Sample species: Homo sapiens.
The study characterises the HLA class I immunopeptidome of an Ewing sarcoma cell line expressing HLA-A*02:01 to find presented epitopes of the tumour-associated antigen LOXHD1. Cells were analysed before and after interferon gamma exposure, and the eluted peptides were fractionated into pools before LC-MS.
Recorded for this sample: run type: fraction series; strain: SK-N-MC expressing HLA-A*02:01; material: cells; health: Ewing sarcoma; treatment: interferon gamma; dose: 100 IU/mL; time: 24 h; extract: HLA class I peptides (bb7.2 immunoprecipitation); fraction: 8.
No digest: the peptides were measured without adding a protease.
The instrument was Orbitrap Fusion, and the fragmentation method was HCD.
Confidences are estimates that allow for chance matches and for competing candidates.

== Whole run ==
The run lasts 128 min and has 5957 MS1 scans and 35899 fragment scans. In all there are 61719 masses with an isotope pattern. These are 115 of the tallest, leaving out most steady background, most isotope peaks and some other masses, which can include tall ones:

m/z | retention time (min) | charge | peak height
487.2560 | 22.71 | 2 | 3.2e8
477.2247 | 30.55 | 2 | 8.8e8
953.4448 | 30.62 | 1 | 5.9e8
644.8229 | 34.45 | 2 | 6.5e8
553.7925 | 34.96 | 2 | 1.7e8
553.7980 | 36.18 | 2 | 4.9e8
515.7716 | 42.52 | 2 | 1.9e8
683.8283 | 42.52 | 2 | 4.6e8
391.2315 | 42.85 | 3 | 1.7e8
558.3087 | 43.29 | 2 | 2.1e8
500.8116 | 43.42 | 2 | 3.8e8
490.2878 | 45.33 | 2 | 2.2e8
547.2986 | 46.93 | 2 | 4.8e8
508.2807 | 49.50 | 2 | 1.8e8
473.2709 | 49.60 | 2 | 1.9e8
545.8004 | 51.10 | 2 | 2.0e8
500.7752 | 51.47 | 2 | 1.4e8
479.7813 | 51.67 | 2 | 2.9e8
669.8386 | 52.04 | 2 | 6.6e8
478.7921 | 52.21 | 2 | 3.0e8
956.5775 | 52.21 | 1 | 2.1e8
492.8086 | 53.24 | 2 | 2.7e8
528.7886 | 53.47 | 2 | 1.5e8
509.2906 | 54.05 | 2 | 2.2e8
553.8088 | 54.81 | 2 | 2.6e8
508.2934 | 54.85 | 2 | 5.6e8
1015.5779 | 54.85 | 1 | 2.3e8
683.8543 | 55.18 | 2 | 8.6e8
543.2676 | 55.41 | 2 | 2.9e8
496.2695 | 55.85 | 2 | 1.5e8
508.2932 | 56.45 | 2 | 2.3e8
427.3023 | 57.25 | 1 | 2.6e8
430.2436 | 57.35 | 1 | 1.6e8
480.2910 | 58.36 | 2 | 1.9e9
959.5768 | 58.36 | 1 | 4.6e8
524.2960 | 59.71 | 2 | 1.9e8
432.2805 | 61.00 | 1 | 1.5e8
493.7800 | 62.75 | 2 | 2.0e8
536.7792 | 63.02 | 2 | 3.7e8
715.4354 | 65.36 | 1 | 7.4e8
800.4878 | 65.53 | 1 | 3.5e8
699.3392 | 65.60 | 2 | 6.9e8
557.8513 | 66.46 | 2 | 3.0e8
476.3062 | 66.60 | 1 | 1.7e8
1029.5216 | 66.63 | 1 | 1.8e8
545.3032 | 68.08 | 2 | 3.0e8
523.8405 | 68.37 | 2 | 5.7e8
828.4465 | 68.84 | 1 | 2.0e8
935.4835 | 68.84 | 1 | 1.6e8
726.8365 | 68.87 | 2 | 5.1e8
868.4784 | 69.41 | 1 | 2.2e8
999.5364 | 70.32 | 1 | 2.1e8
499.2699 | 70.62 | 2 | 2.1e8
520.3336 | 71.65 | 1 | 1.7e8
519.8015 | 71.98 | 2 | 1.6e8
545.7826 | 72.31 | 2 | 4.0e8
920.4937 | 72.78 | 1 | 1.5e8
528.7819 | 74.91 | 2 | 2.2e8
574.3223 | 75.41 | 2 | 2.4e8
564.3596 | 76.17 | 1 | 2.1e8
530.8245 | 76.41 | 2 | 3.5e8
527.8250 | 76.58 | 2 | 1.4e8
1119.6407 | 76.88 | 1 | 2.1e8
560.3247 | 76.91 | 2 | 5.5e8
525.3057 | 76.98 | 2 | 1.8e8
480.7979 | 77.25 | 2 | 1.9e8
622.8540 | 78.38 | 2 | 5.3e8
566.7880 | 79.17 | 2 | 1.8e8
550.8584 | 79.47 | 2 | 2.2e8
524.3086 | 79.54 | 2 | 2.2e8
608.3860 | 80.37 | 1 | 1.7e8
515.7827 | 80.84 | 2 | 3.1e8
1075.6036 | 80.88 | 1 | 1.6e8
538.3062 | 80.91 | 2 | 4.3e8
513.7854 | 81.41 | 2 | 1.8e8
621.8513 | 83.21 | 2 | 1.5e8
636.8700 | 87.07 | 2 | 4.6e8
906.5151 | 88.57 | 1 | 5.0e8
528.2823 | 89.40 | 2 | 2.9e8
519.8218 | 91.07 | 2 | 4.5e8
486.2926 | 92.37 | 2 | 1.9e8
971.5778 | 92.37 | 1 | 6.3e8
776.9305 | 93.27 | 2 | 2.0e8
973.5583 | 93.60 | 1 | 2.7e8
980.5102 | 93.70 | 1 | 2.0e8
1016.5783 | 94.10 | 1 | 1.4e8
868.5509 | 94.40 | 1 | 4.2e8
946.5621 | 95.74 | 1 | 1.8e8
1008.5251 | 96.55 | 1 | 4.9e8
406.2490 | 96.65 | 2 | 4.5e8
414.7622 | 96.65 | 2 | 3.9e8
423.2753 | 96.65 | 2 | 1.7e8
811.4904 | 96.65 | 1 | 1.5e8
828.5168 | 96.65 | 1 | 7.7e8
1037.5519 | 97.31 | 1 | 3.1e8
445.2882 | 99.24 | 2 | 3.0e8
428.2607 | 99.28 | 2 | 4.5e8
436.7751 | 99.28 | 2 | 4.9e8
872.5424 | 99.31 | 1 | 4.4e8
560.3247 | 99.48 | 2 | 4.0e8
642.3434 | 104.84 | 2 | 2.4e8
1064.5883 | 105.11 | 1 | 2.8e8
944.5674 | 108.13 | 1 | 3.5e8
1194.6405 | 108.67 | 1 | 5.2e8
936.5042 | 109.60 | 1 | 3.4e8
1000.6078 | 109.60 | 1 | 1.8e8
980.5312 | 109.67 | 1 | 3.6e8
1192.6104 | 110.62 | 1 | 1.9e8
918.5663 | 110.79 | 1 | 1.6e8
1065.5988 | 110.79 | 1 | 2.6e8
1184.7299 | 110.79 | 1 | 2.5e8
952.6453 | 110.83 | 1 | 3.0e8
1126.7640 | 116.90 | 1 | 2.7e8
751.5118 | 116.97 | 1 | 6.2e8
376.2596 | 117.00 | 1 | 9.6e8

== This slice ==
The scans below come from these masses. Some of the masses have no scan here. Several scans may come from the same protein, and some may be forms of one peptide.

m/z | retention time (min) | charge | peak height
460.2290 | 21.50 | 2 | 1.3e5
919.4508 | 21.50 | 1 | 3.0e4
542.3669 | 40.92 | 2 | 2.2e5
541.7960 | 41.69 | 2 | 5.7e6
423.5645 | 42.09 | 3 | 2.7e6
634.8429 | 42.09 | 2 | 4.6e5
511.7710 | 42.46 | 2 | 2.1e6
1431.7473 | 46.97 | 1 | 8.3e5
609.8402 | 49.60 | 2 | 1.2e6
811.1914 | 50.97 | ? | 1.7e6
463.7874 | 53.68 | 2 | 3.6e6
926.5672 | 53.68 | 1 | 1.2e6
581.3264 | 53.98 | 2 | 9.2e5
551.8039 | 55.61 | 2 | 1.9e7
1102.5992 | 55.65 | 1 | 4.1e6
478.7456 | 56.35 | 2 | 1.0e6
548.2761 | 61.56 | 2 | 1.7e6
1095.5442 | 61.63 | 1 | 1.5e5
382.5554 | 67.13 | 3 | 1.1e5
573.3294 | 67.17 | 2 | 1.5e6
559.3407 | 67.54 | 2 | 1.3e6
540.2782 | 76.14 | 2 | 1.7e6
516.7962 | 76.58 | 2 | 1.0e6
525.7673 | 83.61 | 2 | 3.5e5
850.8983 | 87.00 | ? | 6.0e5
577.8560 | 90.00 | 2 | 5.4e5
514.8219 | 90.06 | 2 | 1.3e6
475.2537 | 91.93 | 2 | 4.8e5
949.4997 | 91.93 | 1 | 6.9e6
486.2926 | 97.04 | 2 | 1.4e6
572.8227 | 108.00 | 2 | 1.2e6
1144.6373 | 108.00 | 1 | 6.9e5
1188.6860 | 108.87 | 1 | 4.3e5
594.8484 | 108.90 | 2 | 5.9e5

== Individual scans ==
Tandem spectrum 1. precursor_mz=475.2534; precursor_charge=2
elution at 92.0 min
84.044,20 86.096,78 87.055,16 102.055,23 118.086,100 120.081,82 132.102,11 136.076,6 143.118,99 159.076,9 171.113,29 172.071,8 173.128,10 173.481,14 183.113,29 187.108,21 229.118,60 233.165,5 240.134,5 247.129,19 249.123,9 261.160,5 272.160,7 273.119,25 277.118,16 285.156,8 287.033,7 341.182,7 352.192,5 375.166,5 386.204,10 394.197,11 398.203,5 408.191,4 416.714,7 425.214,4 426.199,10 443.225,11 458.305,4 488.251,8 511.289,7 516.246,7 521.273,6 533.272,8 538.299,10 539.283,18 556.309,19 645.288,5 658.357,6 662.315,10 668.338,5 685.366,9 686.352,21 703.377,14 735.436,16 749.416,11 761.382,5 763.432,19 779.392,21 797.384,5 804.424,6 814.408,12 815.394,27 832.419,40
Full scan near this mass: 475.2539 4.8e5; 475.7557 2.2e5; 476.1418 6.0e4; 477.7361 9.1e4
Peak labels:
- y1, 118.09
- a2, 143.12
- imm. F, 120.08
- imm. L/I, 86.10
- y2-H2O, 229.12
- b8, 832.42
- b2, 171.11
- b8-NH3, 815.39
- int(TGN), 273.12
- imm. E, 102.06
- y7, 779.39
- b7-NH3, 686.35
- imm. E-H2O, 84.04
- y2, 247.13
- b6, 556.31
- b6-NH3, 539.28
- int(FE), 277.12
- imm. N, 87.06
- b7, 703.38
- b8-H2O, 814.41
- b5, 443.23
- y3, 394.20
- b6-H2O, 538.30
- int(ITGN), 386.20
- b5-NH3, 426.20
- b7-H2O, 685.37
- int(FE-CO), 249.12
- int(TG), 159.08
- int(GNL), 285.16
- int(GN), 172.07
- b3, 272.16
- a8, 804.42
- int(LF-CO), 233.17
- int(LF), 261.16
- y7-H2O, 761.38
- b5-H2O, 425.21
Peptide candidates:
  GITGNLFEV [0.99]

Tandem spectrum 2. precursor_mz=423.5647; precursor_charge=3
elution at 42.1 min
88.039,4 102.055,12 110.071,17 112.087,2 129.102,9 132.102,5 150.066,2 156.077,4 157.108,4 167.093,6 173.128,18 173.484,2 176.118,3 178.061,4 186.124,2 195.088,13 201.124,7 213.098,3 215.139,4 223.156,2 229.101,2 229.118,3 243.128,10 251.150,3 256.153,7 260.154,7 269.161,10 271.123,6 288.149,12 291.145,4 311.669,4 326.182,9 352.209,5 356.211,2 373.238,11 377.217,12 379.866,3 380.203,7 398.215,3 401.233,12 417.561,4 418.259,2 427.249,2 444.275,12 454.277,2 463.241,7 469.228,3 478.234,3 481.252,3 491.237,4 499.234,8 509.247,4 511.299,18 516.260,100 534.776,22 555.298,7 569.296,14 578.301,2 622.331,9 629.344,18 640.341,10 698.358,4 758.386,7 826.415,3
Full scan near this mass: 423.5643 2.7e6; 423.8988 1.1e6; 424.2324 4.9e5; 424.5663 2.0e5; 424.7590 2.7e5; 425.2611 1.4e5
Peak labels:
- b4, 516.26
- b5, 629.34
- y5, 511.30
- imm. H, 110.07
- b10^2+, 569.30
- int(GH), 195.09
- imm. E, 102.06
- y7^2+, 377.22
- b3, 401.23
- b2, 288.15
- a3, 373.24
- y6, 640.34
- y2, 269.16
- y6-H2O, 622.33
- y3, 326.18
- b4-NH3, 499.23
- a2, 260.15
- int(GKGH), 380.20
- y5^2+, 256.15
- b6, 758.39
- int(ID-CO), 201.12
- b2-NH3, 271.12
- int(GH-CO), 167.09
- y1, 132.10
- parent-H2O^3+, 417.56
- y6-H2O^2+, 311.67
- imm. D, 88.04
- int(ID), 229.12
- y2-H2O, 251.15
- int(GK), 186.12
- imm. R-NH3, 112.09
- y4, 454.28
Peptide candidates:
  RMIDIEGKGHL [0.99]

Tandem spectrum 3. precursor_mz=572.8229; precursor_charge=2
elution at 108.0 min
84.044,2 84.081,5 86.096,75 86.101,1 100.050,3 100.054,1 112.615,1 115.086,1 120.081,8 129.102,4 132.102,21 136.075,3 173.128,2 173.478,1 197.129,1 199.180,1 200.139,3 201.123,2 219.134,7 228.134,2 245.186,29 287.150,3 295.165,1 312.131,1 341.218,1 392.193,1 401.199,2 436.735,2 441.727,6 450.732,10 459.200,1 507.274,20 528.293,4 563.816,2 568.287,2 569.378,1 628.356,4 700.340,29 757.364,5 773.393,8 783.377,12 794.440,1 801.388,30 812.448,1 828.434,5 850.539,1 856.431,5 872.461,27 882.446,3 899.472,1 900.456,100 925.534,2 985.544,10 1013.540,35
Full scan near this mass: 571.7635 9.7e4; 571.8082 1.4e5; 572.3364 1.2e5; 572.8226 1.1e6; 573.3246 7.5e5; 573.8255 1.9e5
Peak labels:
- b8, 900.46
- imm. L/I, 86.10
- b9, 1013.54
- b7, 801.39
- y2, 245.19
- b6, 700.34
- a8, 872.46
- y1, 132.10
- b9^2+, 507.27
- b7-H2O, 783.38
- b8^2+, 450.73
- a9, 985.54
- imm. F, 120.08
- a7, 773.39
- b8-H2O^2+, 441.73
- b4, 528.29
- b8-H2O, 882.45
- b7^2+, 401.20
- parent-H2O^2+, 563.82
- int(TV-CO), 173.13
- int(TV), 201.12
- b5-NH3, 568.29
- a1, 84.04
- a2, 197.13
- b7-H2O^2+, 392.19
Peptide candidates:
  (-17.03)-QLFRGDTVLL [0.99]

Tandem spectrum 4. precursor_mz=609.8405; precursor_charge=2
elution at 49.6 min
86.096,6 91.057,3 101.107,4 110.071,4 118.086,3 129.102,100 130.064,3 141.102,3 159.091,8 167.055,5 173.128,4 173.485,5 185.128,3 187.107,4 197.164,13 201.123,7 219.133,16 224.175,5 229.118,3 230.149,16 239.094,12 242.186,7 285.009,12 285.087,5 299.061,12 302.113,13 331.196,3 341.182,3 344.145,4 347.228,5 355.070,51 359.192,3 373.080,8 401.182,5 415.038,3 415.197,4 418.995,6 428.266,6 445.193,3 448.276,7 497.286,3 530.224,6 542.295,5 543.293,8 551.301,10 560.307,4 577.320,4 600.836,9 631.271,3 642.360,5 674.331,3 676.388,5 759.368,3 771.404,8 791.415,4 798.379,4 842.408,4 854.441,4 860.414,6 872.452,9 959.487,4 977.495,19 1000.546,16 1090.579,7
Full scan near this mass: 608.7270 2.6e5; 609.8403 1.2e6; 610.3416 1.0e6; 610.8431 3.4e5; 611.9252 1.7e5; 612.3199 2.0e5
Peak labels:
- y8, 977.50
- y2, 219.13
- b8, 1000.55
- b9^2+, 551.30
- b7, 872.45
- parent-H2O^2+, 600.84
- b6, 771.40
- imm. W, 159.09
- b4, 543.29
- b2, 242.19
- y2-H2O, 201.12
- y4, 448.28
- y9, 1090.58
- int(WDVE), 530.22
- b3, 428.27
- imm. L/I, 86.10
- y6, 676.39
- b5, 642.36
- y3, 347.23
- b2-H2O, 224.18
- int(WDV), 401.18
- b9-H2O^2+, 542.30
- y7, 791.42
- a1, 101.11
- y8-H2O, 959.49
- y5, 577.32
- int(IWD), 415.20
- b7-H2O, 854.44
- int(DVE), 344.15
- int(TKT), 331.20
- int(DVET), 445.19
- int(ETK-H2O), 341.18
- y1, 118.09
- int(ETK), 359.19
Peptide candidates:
  KIWDVETKTV [0.99]

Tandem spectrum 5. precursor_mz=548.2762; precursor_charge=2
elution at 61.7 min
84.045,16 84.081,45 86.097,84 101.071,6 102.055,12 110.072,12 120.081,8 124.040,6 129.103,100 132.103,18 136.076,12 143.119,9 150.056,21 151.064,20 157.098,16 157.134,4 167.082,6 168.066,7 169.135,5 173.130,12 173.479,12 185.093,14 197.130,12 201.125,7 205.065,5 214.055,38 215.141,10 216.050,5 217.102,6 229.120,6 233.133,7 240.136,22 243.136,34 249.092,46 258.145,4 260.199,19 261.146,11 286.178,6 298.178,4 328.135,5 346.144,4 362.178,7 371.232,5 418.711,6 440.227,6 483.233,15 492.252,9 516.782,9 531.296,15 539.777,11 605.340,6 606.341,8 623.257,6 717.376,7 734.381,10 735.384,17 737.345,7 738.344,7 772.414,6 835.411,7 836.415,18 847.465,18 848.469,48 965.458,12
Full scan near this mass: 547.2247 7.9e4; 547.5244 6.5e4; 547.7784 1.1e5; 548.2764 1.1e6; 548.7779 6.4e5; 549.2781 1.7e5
Peak labels:
- imm. L/I, 86.10
- b2, 249.09
- imm. K-NH3, 84.08
- y2, 260.20
- y1, 132.10
- y7, 847.47
- imm. E-H2O, 84.05
- b2-CH4SO, 185.09
- imm. E, 102.06
- y6, 734.38
- y4, 492.25
- b3, 362.18
- y5, 605.34
- y3-H2O, 371.23
- int(EIC-H2O), 328.14
- b3-CH4SO, 298.18
- int(EIC), 346.14
Peptide candidates:
  TM(+15.99)IEICEKL [0.99]

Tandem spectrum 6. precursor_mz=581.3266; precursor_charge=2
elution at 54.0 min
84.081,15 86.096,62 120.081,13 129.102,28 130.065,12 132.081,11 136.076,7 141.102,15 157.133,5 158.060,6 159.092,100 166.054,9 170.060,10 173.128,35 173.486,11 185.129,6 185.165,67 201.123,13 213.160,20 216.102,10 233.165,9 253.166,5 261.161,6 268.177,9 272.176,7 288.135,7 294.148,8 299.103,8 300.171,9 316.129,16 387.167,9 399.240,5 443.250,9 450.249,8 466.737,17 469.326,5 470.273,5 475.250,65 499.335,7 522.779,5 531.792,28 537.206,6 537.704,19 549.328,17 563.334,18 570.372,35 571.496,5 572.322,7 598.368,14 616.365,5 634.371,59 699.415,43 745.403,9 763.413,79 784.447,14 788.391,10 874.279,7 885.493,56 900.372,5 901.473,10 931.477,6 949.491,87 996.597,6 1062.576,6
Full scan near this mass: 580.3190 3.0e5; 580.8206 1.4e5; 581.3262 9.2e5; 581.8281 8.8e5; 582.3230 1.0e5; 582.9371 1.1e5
Peak labels:
- imm. W, 159.09
- y7, 949.49
- y6, 763.41
- a2, 185.17
- y7^2+, 475.25
- imm. L/I, 86.10
- y5, 634.37
- y7-CH4SO, 885.49
- y6-CH4SO, 699.42
- y5-CH4SO, 570.37
- y8^2+, 531.79
- b2, 213.16
- y4, 563.33
- parent-CH4SO^2+, 549.33
- y7-NH3^2+, 466.74
- int(WE), 316.13
- imm. K-NH3, 84.08
- int(WEA), 387.17
- y6-H2O, 745.40
- y1, 166.05
- int(LW), 300.17
- y7-CH4SO^2+, 443.25
- y2, 294.15
- y3, 450.25
- int(WE-CO), 288.14
- int(LW-CO), 272.18
- y4-CH4SO, 499.34
- parent-H2O^2+, 572.32
- y8, 1062.58
- y7-H2O, 931.48
- int(AL), 185.13
- b8, 996.60
- int(EALR), 470.27
- int(ALRK), 469.33
- int(AL-CO), 157.13
- b3, 399.24
Peptide candidates:
  VLWEALRKM(+15.99) [0.99]

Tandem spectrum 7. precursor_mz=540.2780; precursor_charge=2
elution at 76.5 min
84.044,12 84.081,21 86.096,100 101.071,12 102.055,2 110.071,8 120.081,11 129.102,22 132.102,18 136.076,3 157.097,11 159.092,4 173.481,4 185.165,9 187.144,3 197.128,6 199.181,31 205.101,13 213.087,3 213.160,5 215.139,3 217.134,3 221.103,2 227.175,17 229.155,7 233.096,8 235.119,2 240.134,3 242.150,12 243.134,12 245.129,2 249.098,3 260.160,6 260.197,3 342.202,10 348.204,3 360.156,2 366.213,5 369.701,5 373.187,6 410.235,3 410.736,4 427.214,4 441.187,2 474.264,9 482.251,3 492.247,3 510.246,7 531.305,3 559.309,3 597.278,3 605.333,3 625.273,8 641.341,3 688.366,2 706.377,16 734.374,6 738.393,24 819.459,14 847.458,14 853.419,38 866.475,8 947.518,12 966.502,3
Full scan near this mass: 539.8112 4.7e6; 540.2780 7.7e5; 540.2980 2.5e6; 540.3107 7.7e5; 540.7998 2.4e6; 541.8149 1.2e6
Against scan 5, this peptide measures about 16.00 Da lighter. Recurring here: scan 5's y1, y2, y4, y5, y6 and y7. Shifted by that mass: scan 5's b2 to 233.10.
Peak labels:
- imm. L/I, 86.10
- imm. K-NH3, 84.08
- y1, 132.10
- y7, 847.46
- a2, 205.10
- imm. E-H2O, 84.04
- b2, 233.10
- y6, 734.37
- y4, 492.25
- y2, 260.20
- y5, 605.33
- imm. E, 102.06
Peptide candidates:
  TMIEICEKL [0.99]
Apparently also in the isolation window: KLSETFLQI (2+), giving y2 260.16, b5 559.31, b6 706.38, b7 819.46, b8 947.52

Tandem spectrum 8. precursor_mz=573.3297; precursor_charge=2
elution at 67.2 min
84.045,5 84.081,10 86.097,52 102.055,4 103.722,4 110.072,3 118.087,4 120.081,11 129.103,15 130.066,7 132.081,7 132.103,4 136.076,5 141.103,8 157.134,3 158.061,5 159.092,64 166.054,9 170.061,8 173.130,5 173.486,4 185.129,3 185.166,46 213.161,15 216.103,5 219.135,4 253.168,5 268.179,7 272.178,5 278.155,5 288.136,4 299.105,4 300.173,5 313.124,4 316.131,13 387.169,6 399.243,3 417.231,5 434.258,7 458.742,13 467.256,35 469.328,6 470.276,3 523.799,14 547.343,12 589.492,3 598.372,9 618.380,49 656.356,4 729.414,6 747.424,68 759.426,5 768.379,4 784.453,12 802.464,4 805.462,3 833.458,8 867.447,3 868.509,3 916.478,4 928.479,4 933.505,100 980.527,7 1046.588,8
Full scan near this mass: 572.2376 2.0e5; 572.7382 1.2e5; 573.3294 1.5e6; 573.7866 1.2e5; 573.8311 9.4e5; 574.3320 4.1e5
Compared with scan 6, the neutral mass is about 15.99 Da lighter. Recurring here: that scan's b2 and b3. Shifted by that mass: that scan's y2 to 278.16, y3 to 434.26, y4 to 547.34, y5 to 618.38, y6 to 747.42.
Peak labels:
- y7, 933.51
- y6, 747.42
- imm. W, 159.09
- imm. L/I, 86.10
- y5, 618.38
- a2, 185.17
- y7^2+, 467.26
- b2, 213.16
- y8^2+, 523.80
- y7-NH3^2+, 458.74
- int(WE), 316.13
- y4, 547.34
- imm. K-NH3, 84.08
- y8, 1046.59
- y3, 434.26
- int(WEA), 387.17
- y6-H2O, 729.41
- int(ALRK), 469.33
- y2, 278.16
- int(LW), 300.17
- y3-NH3, 417.23
- int(LW-CO), 272.18
- imm. E-H2O, 84.05
- int(WE-CO), 288.14
- imm. E, 102.06
- y7-NH3, 916.48
- b7, 868.51
- int(EALR), 470.28
- b3, 399.24
- int(AL-CO), 157.13
- int(AL), 185.13
Peptide candidates:
  VLWEALRKM [0.99]

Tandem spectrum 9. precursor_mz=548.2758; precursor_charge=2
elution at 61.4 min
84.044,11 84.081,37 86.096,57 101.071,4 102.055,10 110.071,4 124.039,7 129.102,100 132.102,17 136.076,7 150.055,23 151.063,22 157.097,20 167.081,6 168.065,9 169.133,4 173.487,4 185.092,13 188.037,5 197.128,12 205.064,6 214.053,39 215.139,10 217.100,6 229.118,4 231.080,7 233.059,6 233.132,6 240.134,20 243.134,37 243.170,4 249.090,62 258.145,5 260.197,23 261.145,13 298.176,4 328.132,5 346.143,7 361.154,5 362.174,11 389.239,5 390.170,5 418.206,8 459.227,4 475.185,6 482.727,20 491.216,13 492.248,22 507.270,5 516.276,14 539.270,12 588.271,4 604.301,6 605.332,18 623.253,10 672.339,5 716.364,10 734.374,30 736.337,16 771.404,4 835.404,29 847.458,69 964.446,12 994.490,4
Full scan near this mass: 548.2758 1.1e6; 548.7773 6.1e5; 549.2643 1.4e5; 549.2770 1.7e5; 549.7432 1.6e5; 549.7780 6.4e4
Same precursor as scan 5 and at about the same time. Shared peaks include scan 5's b2, b3, y1, y2, y4, y5, y6 and y7.
Peak labels:
- y7, 847.46
- b2, 249.09
- imm. L/I, 86.10
- imm. K-NH3, 84.08
- int(IE), 243.13
- y6, 734.37
- y2, 260.20
- y4, 492.25
- int(EK-H2O), 240.13
- b8^2+, 482.73
- y5, 605.33
- y1, 132.10
- parent-CH4SO^2+, 516.28
- b2-CH4SO, 185.09
- b4, 491.22
- parent-H2O^2+, 539.27
- b8, 964.45
- b3, 362.17
- imm. E-H2O, 84.04
- y6-H2O, 716.36
- imm. E, 102.06
- int(IE-CO), 215.14
- int(EIC), 346.14
- b2-H2O, 231.08
- int(EICE), 475.19
- int(IC), 217.10
- int(CE-CO), 205.06
- int(CE), 233.06
- b5, 604.30
- int(EIC-H2O), 328.13
- y3, 389.24
- int(CEK), 361.15
- int(M(+15.99)IE), 390.17
- int(EK), 258.15
- b3-CH4SO, 298.18
- y2-NH3, 243.17
- int(IEIC), 459.23
- y8, 994.49
Peptide candidates:
  TM(+15.99)IEICEKL [0.99]

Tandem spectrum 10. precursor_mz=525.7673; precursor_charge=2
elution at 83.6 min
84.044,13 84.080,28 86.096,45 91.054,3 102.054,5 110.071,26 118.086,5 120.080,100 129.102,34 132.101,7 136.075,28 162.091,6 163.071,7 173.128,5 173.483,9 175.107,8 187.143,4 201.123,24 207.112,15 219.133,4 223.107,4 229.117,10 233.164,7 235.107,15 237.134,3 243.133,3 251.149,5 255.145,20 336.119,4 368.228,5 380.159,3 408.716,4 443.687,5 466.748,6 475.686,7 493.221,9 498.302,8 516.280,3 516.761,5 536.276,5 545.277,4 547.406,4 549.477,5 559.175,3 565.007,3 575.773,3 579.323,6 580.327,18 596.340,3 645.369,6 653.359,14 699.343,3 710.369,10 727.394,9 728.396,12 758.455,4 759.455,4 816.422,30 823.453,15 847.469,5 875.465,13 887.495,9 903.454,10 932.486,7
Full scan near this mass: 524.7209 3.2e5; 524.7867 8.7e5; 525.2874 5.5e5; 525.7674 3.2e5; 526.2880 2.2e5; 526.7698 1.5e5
Peak labels:
- imm. F, 120.08
- imm. L/I, 86.10
- y7, 816.42
- imm. Y, 136.08
- imm. H, 110.07
- int(DI-CO), 201.12
- y2, 255.15
- a2, 207.11
- b2, 235.11
- y6, 653.36
- y8, 903.45
- int(DI), 229.12
- y1, 118.09
- y3, 368.23
- int(LH), 251.15
- parent-H2O^2+, 516.76
- int(YGD), 336.12
- y7^2+, 408.72
- y5, 596.34
- b3-H2O, 380.16
- y2-H2O, 237.13
Peptide candidates:
  FSYGDILHV [0.99]

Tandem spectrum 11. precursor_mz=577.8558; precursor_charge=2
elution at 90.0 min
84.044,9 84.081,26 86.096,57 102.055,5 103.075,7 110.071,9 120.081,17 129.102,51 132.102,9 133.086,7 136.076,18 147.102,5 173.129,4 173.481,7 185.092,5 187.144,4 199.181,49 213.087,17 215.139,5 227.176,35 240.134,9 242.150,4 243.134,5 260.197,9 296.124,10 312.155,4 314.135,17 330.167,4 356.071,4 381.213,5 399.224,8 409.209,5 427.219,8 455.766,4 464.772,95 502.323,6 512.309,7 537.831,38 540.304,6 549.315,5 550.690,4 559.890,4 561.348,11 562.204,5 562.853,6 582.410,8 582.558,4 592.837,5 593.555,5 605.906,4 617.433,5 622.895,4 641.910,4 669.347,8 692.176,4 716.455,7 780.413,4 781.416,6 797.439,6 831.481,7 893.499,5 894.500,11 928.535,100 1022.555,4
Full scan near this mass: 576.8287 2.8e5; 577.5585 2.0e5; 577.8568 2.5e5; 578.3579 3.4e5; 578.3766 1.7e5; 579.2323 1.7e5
Peak labels:
- y8, 928.54
- y8^2+, 464.77
- imm. L/I, 86.10
- a2, 199.18
- b2, 227.18
- imm. K-NH3, 84.08
- int(PDT), 314.14
- int(PD), 213.09
- int(PDT-H2O), 296.12
- y2, 260.20
- imm. E-H2O, 84.04
- y1, 132.10
- int(PDTILE), 669.35
- int(LPDT), 427.22
- y6, 716.46
- y7, 831.48
- b9^2+, 512.31
- y4, 502.32
- b5, 540.30
- int(LE), 243.13
- imm. E, 102.06
- int(TI), 215.14
- int(PD-CO), 185.09
- int(TI-CO), 187.14
- y8-H2O^2+, 455.77
- int(DTI-H2O), 312.16
- int(DTI), 330.17
Peptide candidates:
  LLPDTILEKL [0.99]

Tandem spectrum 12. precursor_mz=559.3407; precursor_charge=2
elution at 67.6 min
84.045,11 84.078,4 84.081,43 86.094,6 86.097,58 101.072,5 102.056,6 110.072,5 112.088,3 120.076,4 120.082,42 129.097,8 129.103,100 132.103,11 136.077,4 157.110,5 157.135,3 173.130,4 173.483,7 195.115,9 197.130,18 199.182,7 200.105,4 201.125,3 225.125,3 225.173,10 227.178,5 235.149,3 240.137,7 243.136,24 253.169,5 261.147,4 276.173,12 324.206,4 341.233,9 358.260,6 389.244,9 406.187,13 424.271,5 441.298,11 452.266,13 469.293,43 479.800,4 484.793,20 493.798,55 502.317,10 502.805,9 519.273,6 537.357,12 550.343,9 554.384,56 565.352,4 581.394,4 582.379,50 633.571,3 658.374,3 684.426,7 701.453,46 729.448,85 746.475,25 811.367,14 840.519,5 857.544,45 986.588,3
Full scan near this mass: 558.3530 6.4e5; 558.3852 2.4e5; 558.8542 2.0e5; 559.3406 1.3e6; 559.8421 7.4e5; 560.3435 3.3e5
Peak labels:
- b6, 729.45
- imm. L/I, 86.10
- a5, 554.38
- b8^2+, 493.80
- b5, 582.38
- a6, 701.45
- b7, 857.54
- b4, 469.29
- imm. K-NH3, 84.08
- imm. F, 120.08
- y2-H2O, 243.14
- b8-H2O^2+, 484.79
- b4-NH3, 452.27
- int(FK), 276.17
- a4, 441.30
- y1, 132.10
- imm. E-H2O, 84.05
- y3, 389.24
- parent-H2O^2+, 550.34
- b3, 341.23
- imm. E, 102.06
- b7-NH3, 840.52
- b2-NH3, 253.17
- imm. Q, 101.07
- b5-NH3, 565.35
- y2, 261.15
- int(AQ), 200.11
- b3-NH3, 324.21
- b4^2+, 235.15
- imm. R-NH3, 112.09
- b8, 986.59
Peptide candidates:
  RLAQIFKEI [0.99]

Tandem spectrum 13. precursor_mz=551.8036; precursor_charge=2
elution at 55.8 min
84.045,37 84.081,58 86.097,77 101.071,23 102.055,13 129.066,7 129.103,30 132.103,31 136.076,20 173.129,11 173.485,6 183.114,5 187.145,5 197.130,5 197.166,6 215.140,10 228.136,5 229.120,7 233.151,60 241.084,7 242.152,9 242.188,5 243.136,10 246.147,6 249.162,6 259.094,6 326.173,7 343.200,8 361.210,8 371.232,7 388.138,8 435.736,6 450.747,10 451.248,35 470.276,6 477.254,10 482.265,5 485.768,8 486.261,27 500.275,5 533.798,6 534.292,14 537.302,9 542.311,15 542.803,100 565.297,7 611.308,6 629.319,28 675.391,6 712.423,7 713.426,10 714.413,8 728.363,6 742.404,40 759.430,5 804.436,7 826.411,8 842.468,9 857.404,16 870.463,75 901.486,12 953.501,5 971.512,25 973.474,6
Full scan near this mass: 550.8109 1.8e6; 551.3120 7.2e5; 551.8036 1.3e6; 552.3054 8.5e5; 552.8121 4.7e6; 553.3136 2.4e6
Peak labels:
- parent-H2O^2+, 542.80
- imm. L/I, 86.10
- b7, 870.46
- y2, 233.15
- imm. K-NH3, 84.08
- b6, 742.40
- imm. E-H2O, 84.05
- y1, 132.10
- b5, 629.32
- b8^2+, 486.26
- b8, 971.51
- imm. Q, 101.07
- imm. E, 102.06
- int(LE), 243.14
- b8-H2O^2+, 477.25
- y2-H2O, 215.14
- a7, 842.47
- int(IQ), 242.15
- a6, 714.41
- y3, 361.21
- y3-H2O, 343.20
- int(EEE), 388.14
- int(EE-H2O), 241.08
- b3, 371.23
- int(EE), 259.09
- b5-H2O, 611.31
- b7^2+, 435.74
- b8-H2O, 953.50
- b2, 242.19
- b4, 500.28
- b4-H2O, 482.27
Peptide candidates:
  KLEEEIQTL [0.99]

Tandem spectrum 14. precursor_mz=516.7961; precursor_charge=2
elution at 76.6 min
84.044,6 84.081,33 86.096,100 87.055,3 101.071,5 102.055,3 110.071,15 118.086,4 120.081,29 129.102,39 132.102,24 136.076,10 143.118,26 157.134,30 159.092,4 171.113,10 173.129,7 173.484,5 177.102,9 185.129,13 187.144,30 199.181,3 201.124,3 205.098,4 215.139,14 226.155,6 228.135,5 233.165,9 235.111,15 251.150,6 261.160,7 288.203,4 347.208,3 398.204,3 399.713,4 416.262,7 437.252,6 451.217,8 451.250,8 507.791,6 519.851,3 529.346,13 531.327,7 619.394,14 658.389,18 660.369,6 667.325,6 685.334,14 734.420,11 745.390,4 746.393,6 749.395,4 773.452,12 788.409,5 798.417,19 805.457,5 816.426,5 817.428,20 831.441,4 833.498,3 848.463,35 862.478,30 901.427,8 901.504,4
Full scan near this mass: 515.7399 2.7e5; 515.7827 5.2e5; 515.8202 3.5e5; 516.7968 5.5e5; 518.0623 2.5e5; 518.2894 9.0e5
Peak labels:
- imm. L/I, 86.10
- y7, 862.48
- imm. F, 120.08
- a2, 143.12
- y1, 132.10
- y5, 658.39
- y4, 529.35
- b2, 171.11
- b8^2+, 451.25
- y3, 416.26
- parent-H2O^2+, 507.79
- imm. E-H2O, 84.04
- b3, 228.14
- y6, 805.46
- imm. Q, 101.07
- b7, 745.39
- y2, 288.20
- imm. E, 102.06
Peptide candidates:
  GLGFELQRL [0.99]

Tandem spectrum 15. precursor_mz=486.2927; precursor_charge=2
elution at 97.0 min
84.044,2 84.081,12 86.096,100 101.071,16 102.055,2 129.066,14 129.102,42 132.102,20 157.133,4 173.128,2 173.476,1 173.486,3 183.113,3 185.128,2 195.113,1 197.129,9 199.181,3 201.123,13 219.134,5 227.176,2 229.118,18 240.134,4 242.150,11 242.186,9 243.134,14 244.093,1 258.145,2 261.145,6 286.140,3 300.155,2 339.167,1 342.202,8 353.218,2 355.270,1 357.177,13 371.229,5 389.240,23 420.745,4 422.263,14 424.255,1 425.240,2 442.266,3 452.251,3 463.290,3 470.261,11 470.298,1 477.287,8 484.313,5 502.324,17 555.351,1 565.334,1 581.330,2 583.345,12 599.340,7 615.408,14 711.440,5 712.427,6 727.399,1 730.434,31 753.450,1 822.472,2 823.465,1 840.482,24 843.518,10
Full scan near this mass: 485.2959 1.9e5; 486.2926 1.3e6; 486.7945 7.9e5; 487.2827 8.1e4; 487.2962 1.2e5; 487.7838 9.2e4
Peak labels:
- imm. L/I, 86.10
- y6, 730.43
- b8, 840.48
- y3, 389.24
- y1, 132.10
- int(LD), 229.12
- y4, 502.32
- a2, 101.07
- y7^2+, 422.26
- y2-H2O, 243.13
- b2, 129.07
- y5, 615.41
- b4, 357.18
- int(LD-CO), 201.12
- imm. K-NH3, 84.08
- b6, 583.35
- b5, 470.26
- b3, 242.15
- y7, 843.52
- int(LK), 242.19
- int(LDL), 342.20
- parent-H2O^2+, 477.29
- y2, 261.15
- y6-H2O, 712.43
- y3-H2O, 371.23
- b7, 711.44
- y4-H2O, 484.31
- b8^2+, 420.75
- int(AL-CO), 157.13
- int(KE-H2O), 240.13
- int(LL-CO), 199.18
- a5, 442.27
- b5-H2O, 452.25
- int(LL), 227.18
- b8-H2O, 822.47
- imm. E, 102.06
- int(ALD), 300.16
- int(KE), 258.15
- imm. E-H2O, 84.04
- int(AL), 185.13
- a6, 555.35
- int(LLK), 355.27
- int(DLLK), 470.30
- b6-H2O, 565.33
- b4-H2O, 339.17
Peptide candidates:
  GALDLLKEL [0.99]

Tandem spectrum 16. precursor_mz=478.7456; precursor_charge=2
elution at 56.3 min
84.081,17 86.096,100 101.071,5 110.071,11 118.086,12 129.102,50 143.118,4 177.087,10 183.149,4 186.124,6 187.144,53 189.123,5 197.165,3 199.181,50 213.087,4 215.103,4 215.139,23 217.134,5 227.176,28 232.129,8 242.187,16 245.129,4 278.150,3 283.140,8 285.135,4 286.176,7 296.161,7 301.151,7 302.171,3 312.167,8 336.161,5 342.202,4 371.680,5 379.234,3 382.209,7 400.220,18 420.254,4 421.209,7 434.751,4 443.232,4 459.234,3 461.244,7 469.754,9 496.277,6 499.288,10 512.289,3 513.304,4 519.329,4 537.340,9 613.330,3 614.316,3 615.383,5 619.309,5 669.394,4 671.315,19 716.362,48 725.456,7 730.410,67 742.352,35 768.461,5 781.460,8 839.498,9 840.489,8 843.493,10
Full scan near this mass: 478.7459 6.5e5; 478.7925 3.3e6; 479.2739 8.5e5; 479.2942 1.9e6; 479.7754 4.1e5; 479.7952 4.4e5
Peak labels:
- imm. L/I, 86.10
- a2, 187.14
- y7, 742.35
- b2, 215.14
- y6, 671.32
- y1, 118.09
- imm. H, 110.07
- y3, 312.17
- b3, 286.18
- y7^2+, 371.68
- y6^2+, 336.16
- y4, 459.23
Peptide candidates:
  TIAPDFHGV [0.80]
Apparently also in the isolation window: LLDGKVVNV (2+), giving b2 227.18, y2 232.13, b3 342.20, y6 615.38, b7 725.46, y7 730.41, b8 839.50, y8 843.49

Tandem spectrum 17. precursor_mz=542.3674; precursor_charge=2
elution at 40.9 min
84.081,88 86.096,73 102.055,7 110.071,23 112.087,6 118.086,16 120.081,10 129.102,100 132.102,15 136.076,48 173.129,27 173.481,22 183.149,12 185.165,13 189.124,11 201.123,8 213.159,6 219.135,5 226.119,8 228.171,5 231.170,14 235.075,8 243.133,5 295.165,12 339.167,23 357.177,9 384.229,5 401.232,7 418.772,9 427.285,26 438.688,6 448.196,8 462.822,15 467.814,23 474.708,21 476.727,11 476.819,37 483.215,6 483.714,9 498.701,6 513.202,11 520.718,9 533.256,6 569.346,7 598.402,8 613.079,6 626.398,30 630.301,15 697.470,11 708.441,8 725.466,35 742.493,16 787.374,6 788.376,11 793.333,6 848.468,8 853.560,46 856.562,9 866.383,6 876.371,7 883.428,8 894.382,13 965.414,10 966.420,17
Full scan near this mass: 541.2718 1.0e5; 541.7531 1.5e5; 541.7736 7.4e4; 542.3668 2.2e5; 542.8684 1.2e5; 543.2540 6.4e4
Peak labels:
- imm. K-NH3, 84.08
- imm. L/I, 86.10
- b7, 853.56
- b8^2+, 476.82
- b6, 725.47
- b5, 626.40
- b7^2+, 427.29
- b8-H2O^2+, 467.81
- y1, 132.10
- y2, 231.17
- a6, 697.47
- b7-NH3^2+, 418.77
- y7, 856.56
- a5, 598.40
- b6-NH3, 708.44
- imm. E, 102.06
- imm. R-NH3, 112.09
- y2-H2O, 213.16
- b2, 228.17
Peptide candidates:
  KVLREVKVL [0.99]

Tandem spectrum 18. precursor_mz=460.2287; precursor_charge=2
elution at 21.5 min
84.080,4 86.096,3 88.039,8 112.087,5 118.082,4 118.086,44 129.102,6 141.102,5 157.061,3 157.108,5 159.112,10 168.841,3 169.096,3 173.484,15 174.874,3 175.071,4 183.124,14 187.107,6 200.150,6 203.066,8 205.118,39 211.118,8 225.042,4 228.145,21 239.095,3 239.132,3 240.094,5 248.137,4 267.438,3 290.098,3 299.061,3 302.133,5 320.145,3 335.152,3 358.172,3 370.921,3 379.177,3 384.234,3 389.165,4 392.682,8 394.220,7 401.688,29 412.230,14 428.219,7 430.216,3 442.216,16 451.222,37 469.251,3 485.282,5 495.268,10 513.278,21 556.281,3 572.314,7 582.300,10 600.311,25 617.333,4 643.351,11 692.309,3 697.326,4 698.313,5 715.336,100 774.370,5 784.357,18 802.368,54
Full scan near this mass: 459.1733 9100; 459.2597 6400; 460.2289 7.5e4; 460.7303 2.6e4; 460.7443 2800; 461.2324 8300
Peak labels:
- b7, 715.34
- b8, 802.37
- y1, 118.09
- y2, 205.12
- parent-H2O^2+, 451.22
- b8^2+, 401.69
- b6, 600.31
- b2, 228.15
- b5, 513.28
- b8-H2O, 784.36
- b4, 412.23
- b5-H2O, 495.27
- b6-H2O, 582.30
- b8-H2O^2+, 392.68
- int(SD), 203.07
- imm. D, 88.04
- b2-NH3, 211.12
- a6, 572.31
- b4-H2O, 394.22
- y2-H2O, 187.11
- a2, 200.15
- b7-NH3, 698.31
- a5, 485.28
- imm. R-NH3, 112.09
- a8, 774.37
- int(AP-CO), 141.10
- y3-H2O, 302.13
- int(SD-CO), 175.07
- b5-H2O^2+, 248.14
- y4-H2O, 389.17
- b7-H2O, 697.33
- y7, 692.31
- a4, 384.23
- b7^2+, 358.17
- int(SDS), 290.10
- int(AP), 169.10
- y3, 320.15
Peptide candidates:
  RAPSTSDSV [0.99]

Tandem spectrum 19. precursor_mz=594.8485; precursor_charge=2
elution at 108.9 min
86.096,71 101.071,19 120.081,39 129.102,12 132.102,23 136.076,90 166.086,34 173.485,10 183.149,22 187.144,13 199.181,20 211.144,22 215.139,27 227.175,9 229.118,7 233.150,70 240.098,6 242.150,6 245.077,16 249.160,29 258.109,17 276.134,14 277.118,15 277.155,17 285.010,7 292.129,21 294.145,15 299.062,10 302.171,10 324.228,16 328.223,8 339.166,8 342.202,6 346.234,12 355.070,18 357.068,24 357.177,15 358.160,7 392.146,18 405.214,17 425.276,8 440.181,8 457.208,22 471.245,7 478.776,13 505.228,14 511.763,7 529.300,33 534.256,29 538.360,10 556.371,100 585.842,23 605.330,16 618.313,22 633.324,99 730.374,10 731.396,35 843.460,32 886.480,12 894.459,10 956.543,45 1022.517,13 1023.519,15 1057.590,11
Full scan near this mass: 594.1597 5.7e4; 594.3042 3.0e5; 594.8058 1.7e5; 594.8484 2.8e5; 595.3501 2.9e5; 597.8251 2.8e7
Peak labels:
- y5, 556.37
- b5, 633.32
- imm. Y, 136.08
- imm. L/I, 86.10
- y2, 233.15
- b8, 956.54
- b7, 843.46
- a2, 249.16
- b4, 534.26
- y2-H2O, 215.14
- y1, 132.10
- parent-H2O^2+, 585.84
- int(PI), 211.14
- int(PI-CO), 183.15
- imm. Q, 101.07
- int(QE), 258.11
- b3, 405.21
- b2, 277.16
- a5, 605.33
- int(PIL), 324.23
- int(QEV), 357.18
- y3, 346.23
- b9, 1057.59
- y5-H2O, 538.36
- b6, 730.37
- y3-H2O, 328.22
- int(QEV-H2O), 339.17
- int(PILT), 425.28
- int(EV), 229.12
- int(QE-H2O), 240.10
- int(LQ), 242.15
Peptide candidates:
  YLQEVPILTL [0.95]
Apparently also in the isolation window: IIDEFIYQF (2+), giving y1 166.09, b2 227.18, y2 294.15, b3 342.20, y3 457.21, b4 471.25, b5 618.31, b6 731.40, b7 894.46, b8 1022.52

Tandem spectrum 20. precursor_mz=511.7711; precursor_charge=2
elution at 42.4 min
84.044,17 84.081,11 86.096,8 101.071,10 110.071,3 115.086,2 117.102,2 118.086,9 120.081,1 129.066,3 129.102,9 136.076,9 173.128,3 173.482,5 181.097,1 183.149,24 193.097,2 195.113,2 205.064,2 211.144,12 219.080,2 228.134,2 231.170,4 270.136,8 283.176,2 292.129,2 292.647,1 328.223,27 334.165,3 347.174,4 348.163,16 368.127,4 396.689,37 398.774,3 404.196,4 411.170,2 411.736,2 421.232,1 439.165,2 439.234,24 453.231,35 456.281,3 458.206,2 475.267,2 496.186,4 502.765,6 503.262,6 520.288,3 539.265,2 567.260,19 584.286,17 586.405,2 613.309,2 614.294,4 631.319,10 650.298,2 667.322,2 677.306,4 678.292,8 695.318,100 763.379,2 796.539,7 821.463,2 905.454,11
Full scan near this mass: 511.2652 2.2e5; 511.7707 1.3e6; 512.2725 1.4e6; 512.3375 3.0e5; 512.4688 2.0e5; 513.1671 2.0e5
Peak labels:
- b6, 695.32
- b7^2+, 396.69
- b8^2+, 453.23
- y3, 328.22
- int(PL-CO), 183.15
- b5, 567.26
- imm. Q-NH3, 84.04
- b6^2+, 348.16
- int(PL), 211.14
- b8, 905.45
- imm. K-NH3, 84.08
- b6-CH4SO, 631.32
- imm. Q, 101.07
- y1, 118.09
- imm. Y, 136.08
- b6-NH3, 678.29
- imm. L/I, 86.10
- parent-NH3^2+, 503.26
- parent-H2O^2+, 502.77
- b4, 404.20
- int(M(+15.99)GYQ), 496.19
- b3, 347.17
- y2, 231.17
- b6-H2O, 677.31
- int(M(+15.99)GY), 368.13
- y4, 456.28
- int(M(+15.99)G), 205.06
- a5, 539.27
- int(AM(+15.99)GY), 439.17
- int(AM(+15.99)), 219.08
- b3-CH4SO, 283.18
- a6, 667.32
- int(YQ), 292.13
Peptide candidates:
  KAM(+15.99)GYQPLV [0.99]

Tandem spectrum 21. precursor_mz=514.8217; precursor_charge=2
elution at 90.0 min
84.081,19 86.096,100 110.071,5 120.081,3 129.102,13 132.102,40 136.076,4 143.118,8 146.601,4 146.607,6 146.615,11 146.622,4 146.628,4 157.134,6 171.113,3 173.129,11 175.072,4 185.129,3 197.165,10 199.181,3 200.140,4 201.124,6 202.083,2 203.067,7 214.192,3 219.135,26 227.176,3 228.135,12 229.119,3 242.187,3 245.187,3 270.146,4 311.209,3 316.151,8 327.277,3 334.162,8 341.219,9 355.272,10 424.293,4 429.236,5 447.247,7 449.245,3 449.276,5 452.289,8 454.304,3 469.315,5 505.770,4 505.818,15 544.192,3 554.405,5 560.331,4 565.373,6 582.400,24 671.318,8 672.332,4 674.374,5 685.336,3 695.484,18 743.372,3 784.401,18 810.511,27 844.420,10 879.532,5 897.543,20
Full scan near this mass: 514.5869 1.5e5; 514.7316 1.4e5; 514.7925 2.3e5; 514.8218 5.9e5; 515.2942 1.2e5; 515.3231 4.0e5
Peak labels:
- imm. L/I, 86.10
- y1, 132.10
- b7, 810.51
- y2, 219.14
- b5, 582.40
- b8, 897.54
- imm. K-NH3, 84.08
- b6, 695.48
- parent-H2O^2+, 505.82
- int(LN), 228.14
- b3, 355.27
- int(ILN), 341.22
- y3-H2O, 316.15
- b4-NH3, 452.29
- y3, 334.16
- int(DS), 203.07
- y4, 447.25
- y2-H2O, 201.12
- b5-NH3, 565.37
- b8-H2O, 879.53
- y6, 674.37
- a5, 554.41
- b8^2+, 449.28
- y4-H2O, 429.24
- b4, 469.32
- int(LN-CO), 200.14
- int(DS-CO), 175.07
- y5, 560.33
- int(LD), 229.12
- int(IL-CO), 199.18
- b2, 242.19
- int(IL), 227.18
- int(ILNI), 454.30
- a3, 327.28
- a2, 214.19
Peptide candidates:
  KILNILDSI [0.99]

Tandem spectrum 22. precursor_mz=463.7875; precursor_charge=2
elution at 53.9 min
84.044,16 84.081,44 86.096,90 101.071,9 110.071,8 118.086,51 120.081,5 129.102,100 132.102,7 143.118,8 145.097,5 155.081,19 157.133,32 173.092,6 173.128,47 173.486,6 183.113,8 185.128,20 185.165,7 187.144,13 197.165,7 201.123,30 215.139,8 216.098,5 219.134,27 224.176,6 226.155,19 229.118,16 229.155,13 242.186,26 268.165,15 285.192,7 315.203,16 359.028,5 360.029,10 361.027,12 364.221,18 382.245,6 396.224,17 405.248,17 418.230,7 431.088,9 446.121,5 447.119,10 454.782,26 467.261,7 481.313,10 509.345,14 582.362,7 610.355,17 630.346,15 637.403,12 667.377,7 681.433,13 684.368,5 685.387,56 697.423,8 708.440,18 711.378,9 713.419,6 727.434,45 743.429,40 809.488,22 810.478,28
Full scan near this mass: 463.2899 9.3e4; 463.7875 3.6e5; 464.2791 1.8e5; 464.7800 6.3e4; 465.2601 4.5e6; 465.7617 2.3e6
Peak labels:
- imm. L/I, 86.10
- y7, 685.39
- y1, 118.09
- imm. K-NH3, 84.08
- y2-H2O, 201.12
- y2, 219.13
- parent-H2O^2+, 454.78
- b2, 242.19
- b8, 809.49
- b7, 708.44
- b8^2+, 405.25
- int(PGLQ), 396.22
- imm. Q-NH3, 84.04
- int(LPG), 268.17
- b5, 509.35
- b6, 637.40
- imm. Q, 101.07
- y4, 418.23
- int(PGLQA), 467.26
- y7-H2O, 667.38
- b2-H2O, 224.18
Peptide candidates:
  KLPGLQATV [0.99]

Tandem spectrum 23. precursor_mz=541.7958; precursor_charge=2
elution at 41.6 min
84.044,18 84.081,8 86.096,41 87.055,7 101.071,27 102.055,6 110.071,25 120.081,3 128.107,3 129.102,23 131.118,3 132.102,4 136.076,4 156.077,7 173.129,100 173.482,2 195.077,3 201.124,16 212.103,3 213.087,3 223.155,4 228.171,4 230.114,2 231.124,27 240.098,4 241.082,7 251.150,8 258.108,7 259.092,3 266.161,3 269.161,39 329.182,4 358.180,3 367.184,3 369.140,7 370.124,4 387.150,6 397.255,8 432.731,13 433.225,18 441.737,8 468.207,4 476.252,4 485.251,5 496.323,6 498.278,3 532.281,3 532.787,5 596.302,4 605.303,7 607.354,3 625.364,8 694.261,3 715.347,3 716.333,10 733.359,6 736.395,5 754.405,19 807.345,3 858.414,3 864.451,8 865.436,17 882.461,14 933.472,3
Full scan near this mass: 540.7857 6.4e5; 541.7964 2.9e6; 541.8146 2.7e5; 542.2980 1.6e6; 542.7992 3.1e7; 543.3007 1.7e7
Peak labels:
- a2, 173.13
- imm. L/I, 86.10
- y2, 269.16
- imm. Q, 101.07
- imm. H, 110.07
- y6, 754.41
- y7-NH3^2+, 433.23
- imm. E-H2O, 84.04
- y7-NH3, 865.44
- b2, 201.12
- y7, 882.46
- y7-H2O^2+, 432.73
- y3, 397.26
- y2-H2O, 251.15
- imm. K-NH3, 84.08
- y7^2+, 441.74
- y7-H2O, 864.45
- y5, 625.36
- int(EE-H2O), 241.08
- int(QEE-H2O), 369.14
- int(QE), 258.11
- int(QEE), 387.15
- y4, 496.32
- imm. E, 102.06
- parent-H2O^2+, 532.79
- y6-H2O, 736.40
- b8^2+, 476.25
- y1, 132.10
- b3, 329.18
- int(QE-H2O), 240.10
- int(VK), 228.17
- y8^2+, 498.28
- int(EE), 259.09
- y5-H2O, 607.35
- int(KH), 266.16
- b8-H2O, 933.47
- int(QE-CO), 230.11
Peptide candidates:
  SLQEEVKHL [0.99]

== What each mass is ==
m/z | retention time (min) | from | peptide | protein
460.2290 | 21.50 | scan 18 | RAPSTSDSV | TCEA1
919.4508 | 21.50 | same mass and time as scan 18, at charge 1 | RAPSTSDSV | TCEA1
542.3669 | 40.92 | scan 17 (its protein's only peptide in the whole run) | KVLREVKVL | EIF2AK1 (rests on one peptide)
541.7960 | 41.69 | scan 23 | SLQEEVKHL | ROCK1
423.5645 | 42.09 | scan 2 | RMIDIEGKGHL | GEMIN5
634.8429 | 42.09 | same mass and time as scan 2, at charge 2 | RMIDIEGKGHL | GEMIN5
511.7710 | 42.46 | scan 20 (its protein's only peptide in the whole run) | KAM(+15.99)GYQPLV | NSDHL (rests on one peptide)
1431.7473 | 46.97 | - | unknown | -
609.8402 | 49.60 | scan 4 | KIWDVETKTV | GEMIN5
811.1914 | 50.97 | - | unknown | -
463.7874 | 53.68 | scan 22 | KLPGLQATV | NUP205
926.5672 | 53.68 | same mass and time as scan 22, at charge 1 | KLPGLQATV | NUP205
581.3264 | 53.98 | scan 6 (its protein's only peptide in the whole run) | VLWEALRKM(+15.99) | MAGED1 (or a close relative) (rests on one peptide)
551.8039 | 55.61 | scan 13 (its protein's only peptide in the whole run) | KLEEEIQTL | MIPOL1 (rests on one peptide)
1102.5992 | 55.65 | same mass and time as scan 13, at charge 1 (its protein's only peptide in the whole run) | KLEEEIQTL | MIPOL1 (rests on one peptide)
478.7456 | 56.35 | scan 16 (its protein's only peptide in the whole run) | TIAPDFHGV (uncertain) | SDK1, if the peptide is right (rests on one peptide)
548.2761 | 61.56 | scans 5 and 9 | TM(+15.99)IEICEKL | METAP2
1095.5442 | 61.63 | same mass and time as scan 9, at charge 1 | TM(+15.99)IEICEKL | METAP2
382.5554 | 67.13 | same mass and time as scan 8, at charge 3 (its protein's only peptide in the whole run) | VLWEALRKM | MAGED1 (or a close relative) (rests on one peptide)
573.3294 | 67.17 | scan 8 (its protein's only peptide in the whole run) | VLWEALRKM | MAGED1 (or a close relative) (rests on one peptide)
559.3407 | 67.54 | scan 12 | RLAQIFKEI | ASH1L
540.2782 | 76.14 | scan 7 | TMIEICEKL | METAP2
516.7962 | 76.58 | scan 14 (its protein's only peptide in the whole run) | GLGFELQRL | AASDHPPT (rests on one peptide)
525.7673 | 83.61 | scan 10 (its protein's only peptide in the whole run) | FSYGDILHV | DLG3 (rests on one peptide)
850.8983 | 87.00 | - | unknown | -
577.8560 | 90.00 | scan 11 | LLPDTILEKL | NOL7
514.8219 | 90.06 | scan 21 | KILNILDSI | NUP205
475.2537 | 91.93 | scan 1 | GITGNLFEV | VCP
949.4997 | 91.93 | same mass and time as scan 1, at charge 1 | GITGNLFEV | VCP
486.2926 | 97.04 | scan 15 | GALDLLKEL | TCEA1
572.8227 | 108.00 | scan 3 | (-17.03)-QLFRGDTVLL | VCP
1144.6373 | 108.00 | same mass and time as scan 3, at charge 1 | (-17.03)-QLFRGDTVLL | VCP
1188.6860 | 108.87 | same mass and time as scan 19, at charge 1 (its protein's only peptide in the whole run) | YLQEVPILTL | DCK (rests on one peptide)
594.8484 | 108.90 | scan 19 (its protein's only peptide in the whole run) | YLQEVPILTL | DCK (rests on one peptide)

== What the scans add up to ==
- Scans 1 and 3: 2 peptides of Transitional endoplasmic reticulum ATPase (VCP, P55072). These scans cover residues 50-59 and 125-133 of its 806 residues.
- Scans 2 and 4: 2 peptides of Gem-associated protein 5 (GEMIN5, Q8TEQ6). These scans cover residues 92-101 and 904-914 of its 1508 residues.
- Scans 15 and 18: 2 peptides of Transcription elongation factor A protein 1 (TCEA1, P23193). These scans cover residues 23-31 and 132-140 of its 301 residues.
- Scans 21 and 22: 2 peptides of Nuclear pore complex protein Nup205 (NUP205, Q92621). These scans cover residues 321-329 and 1181-1189 of its 2012 residues.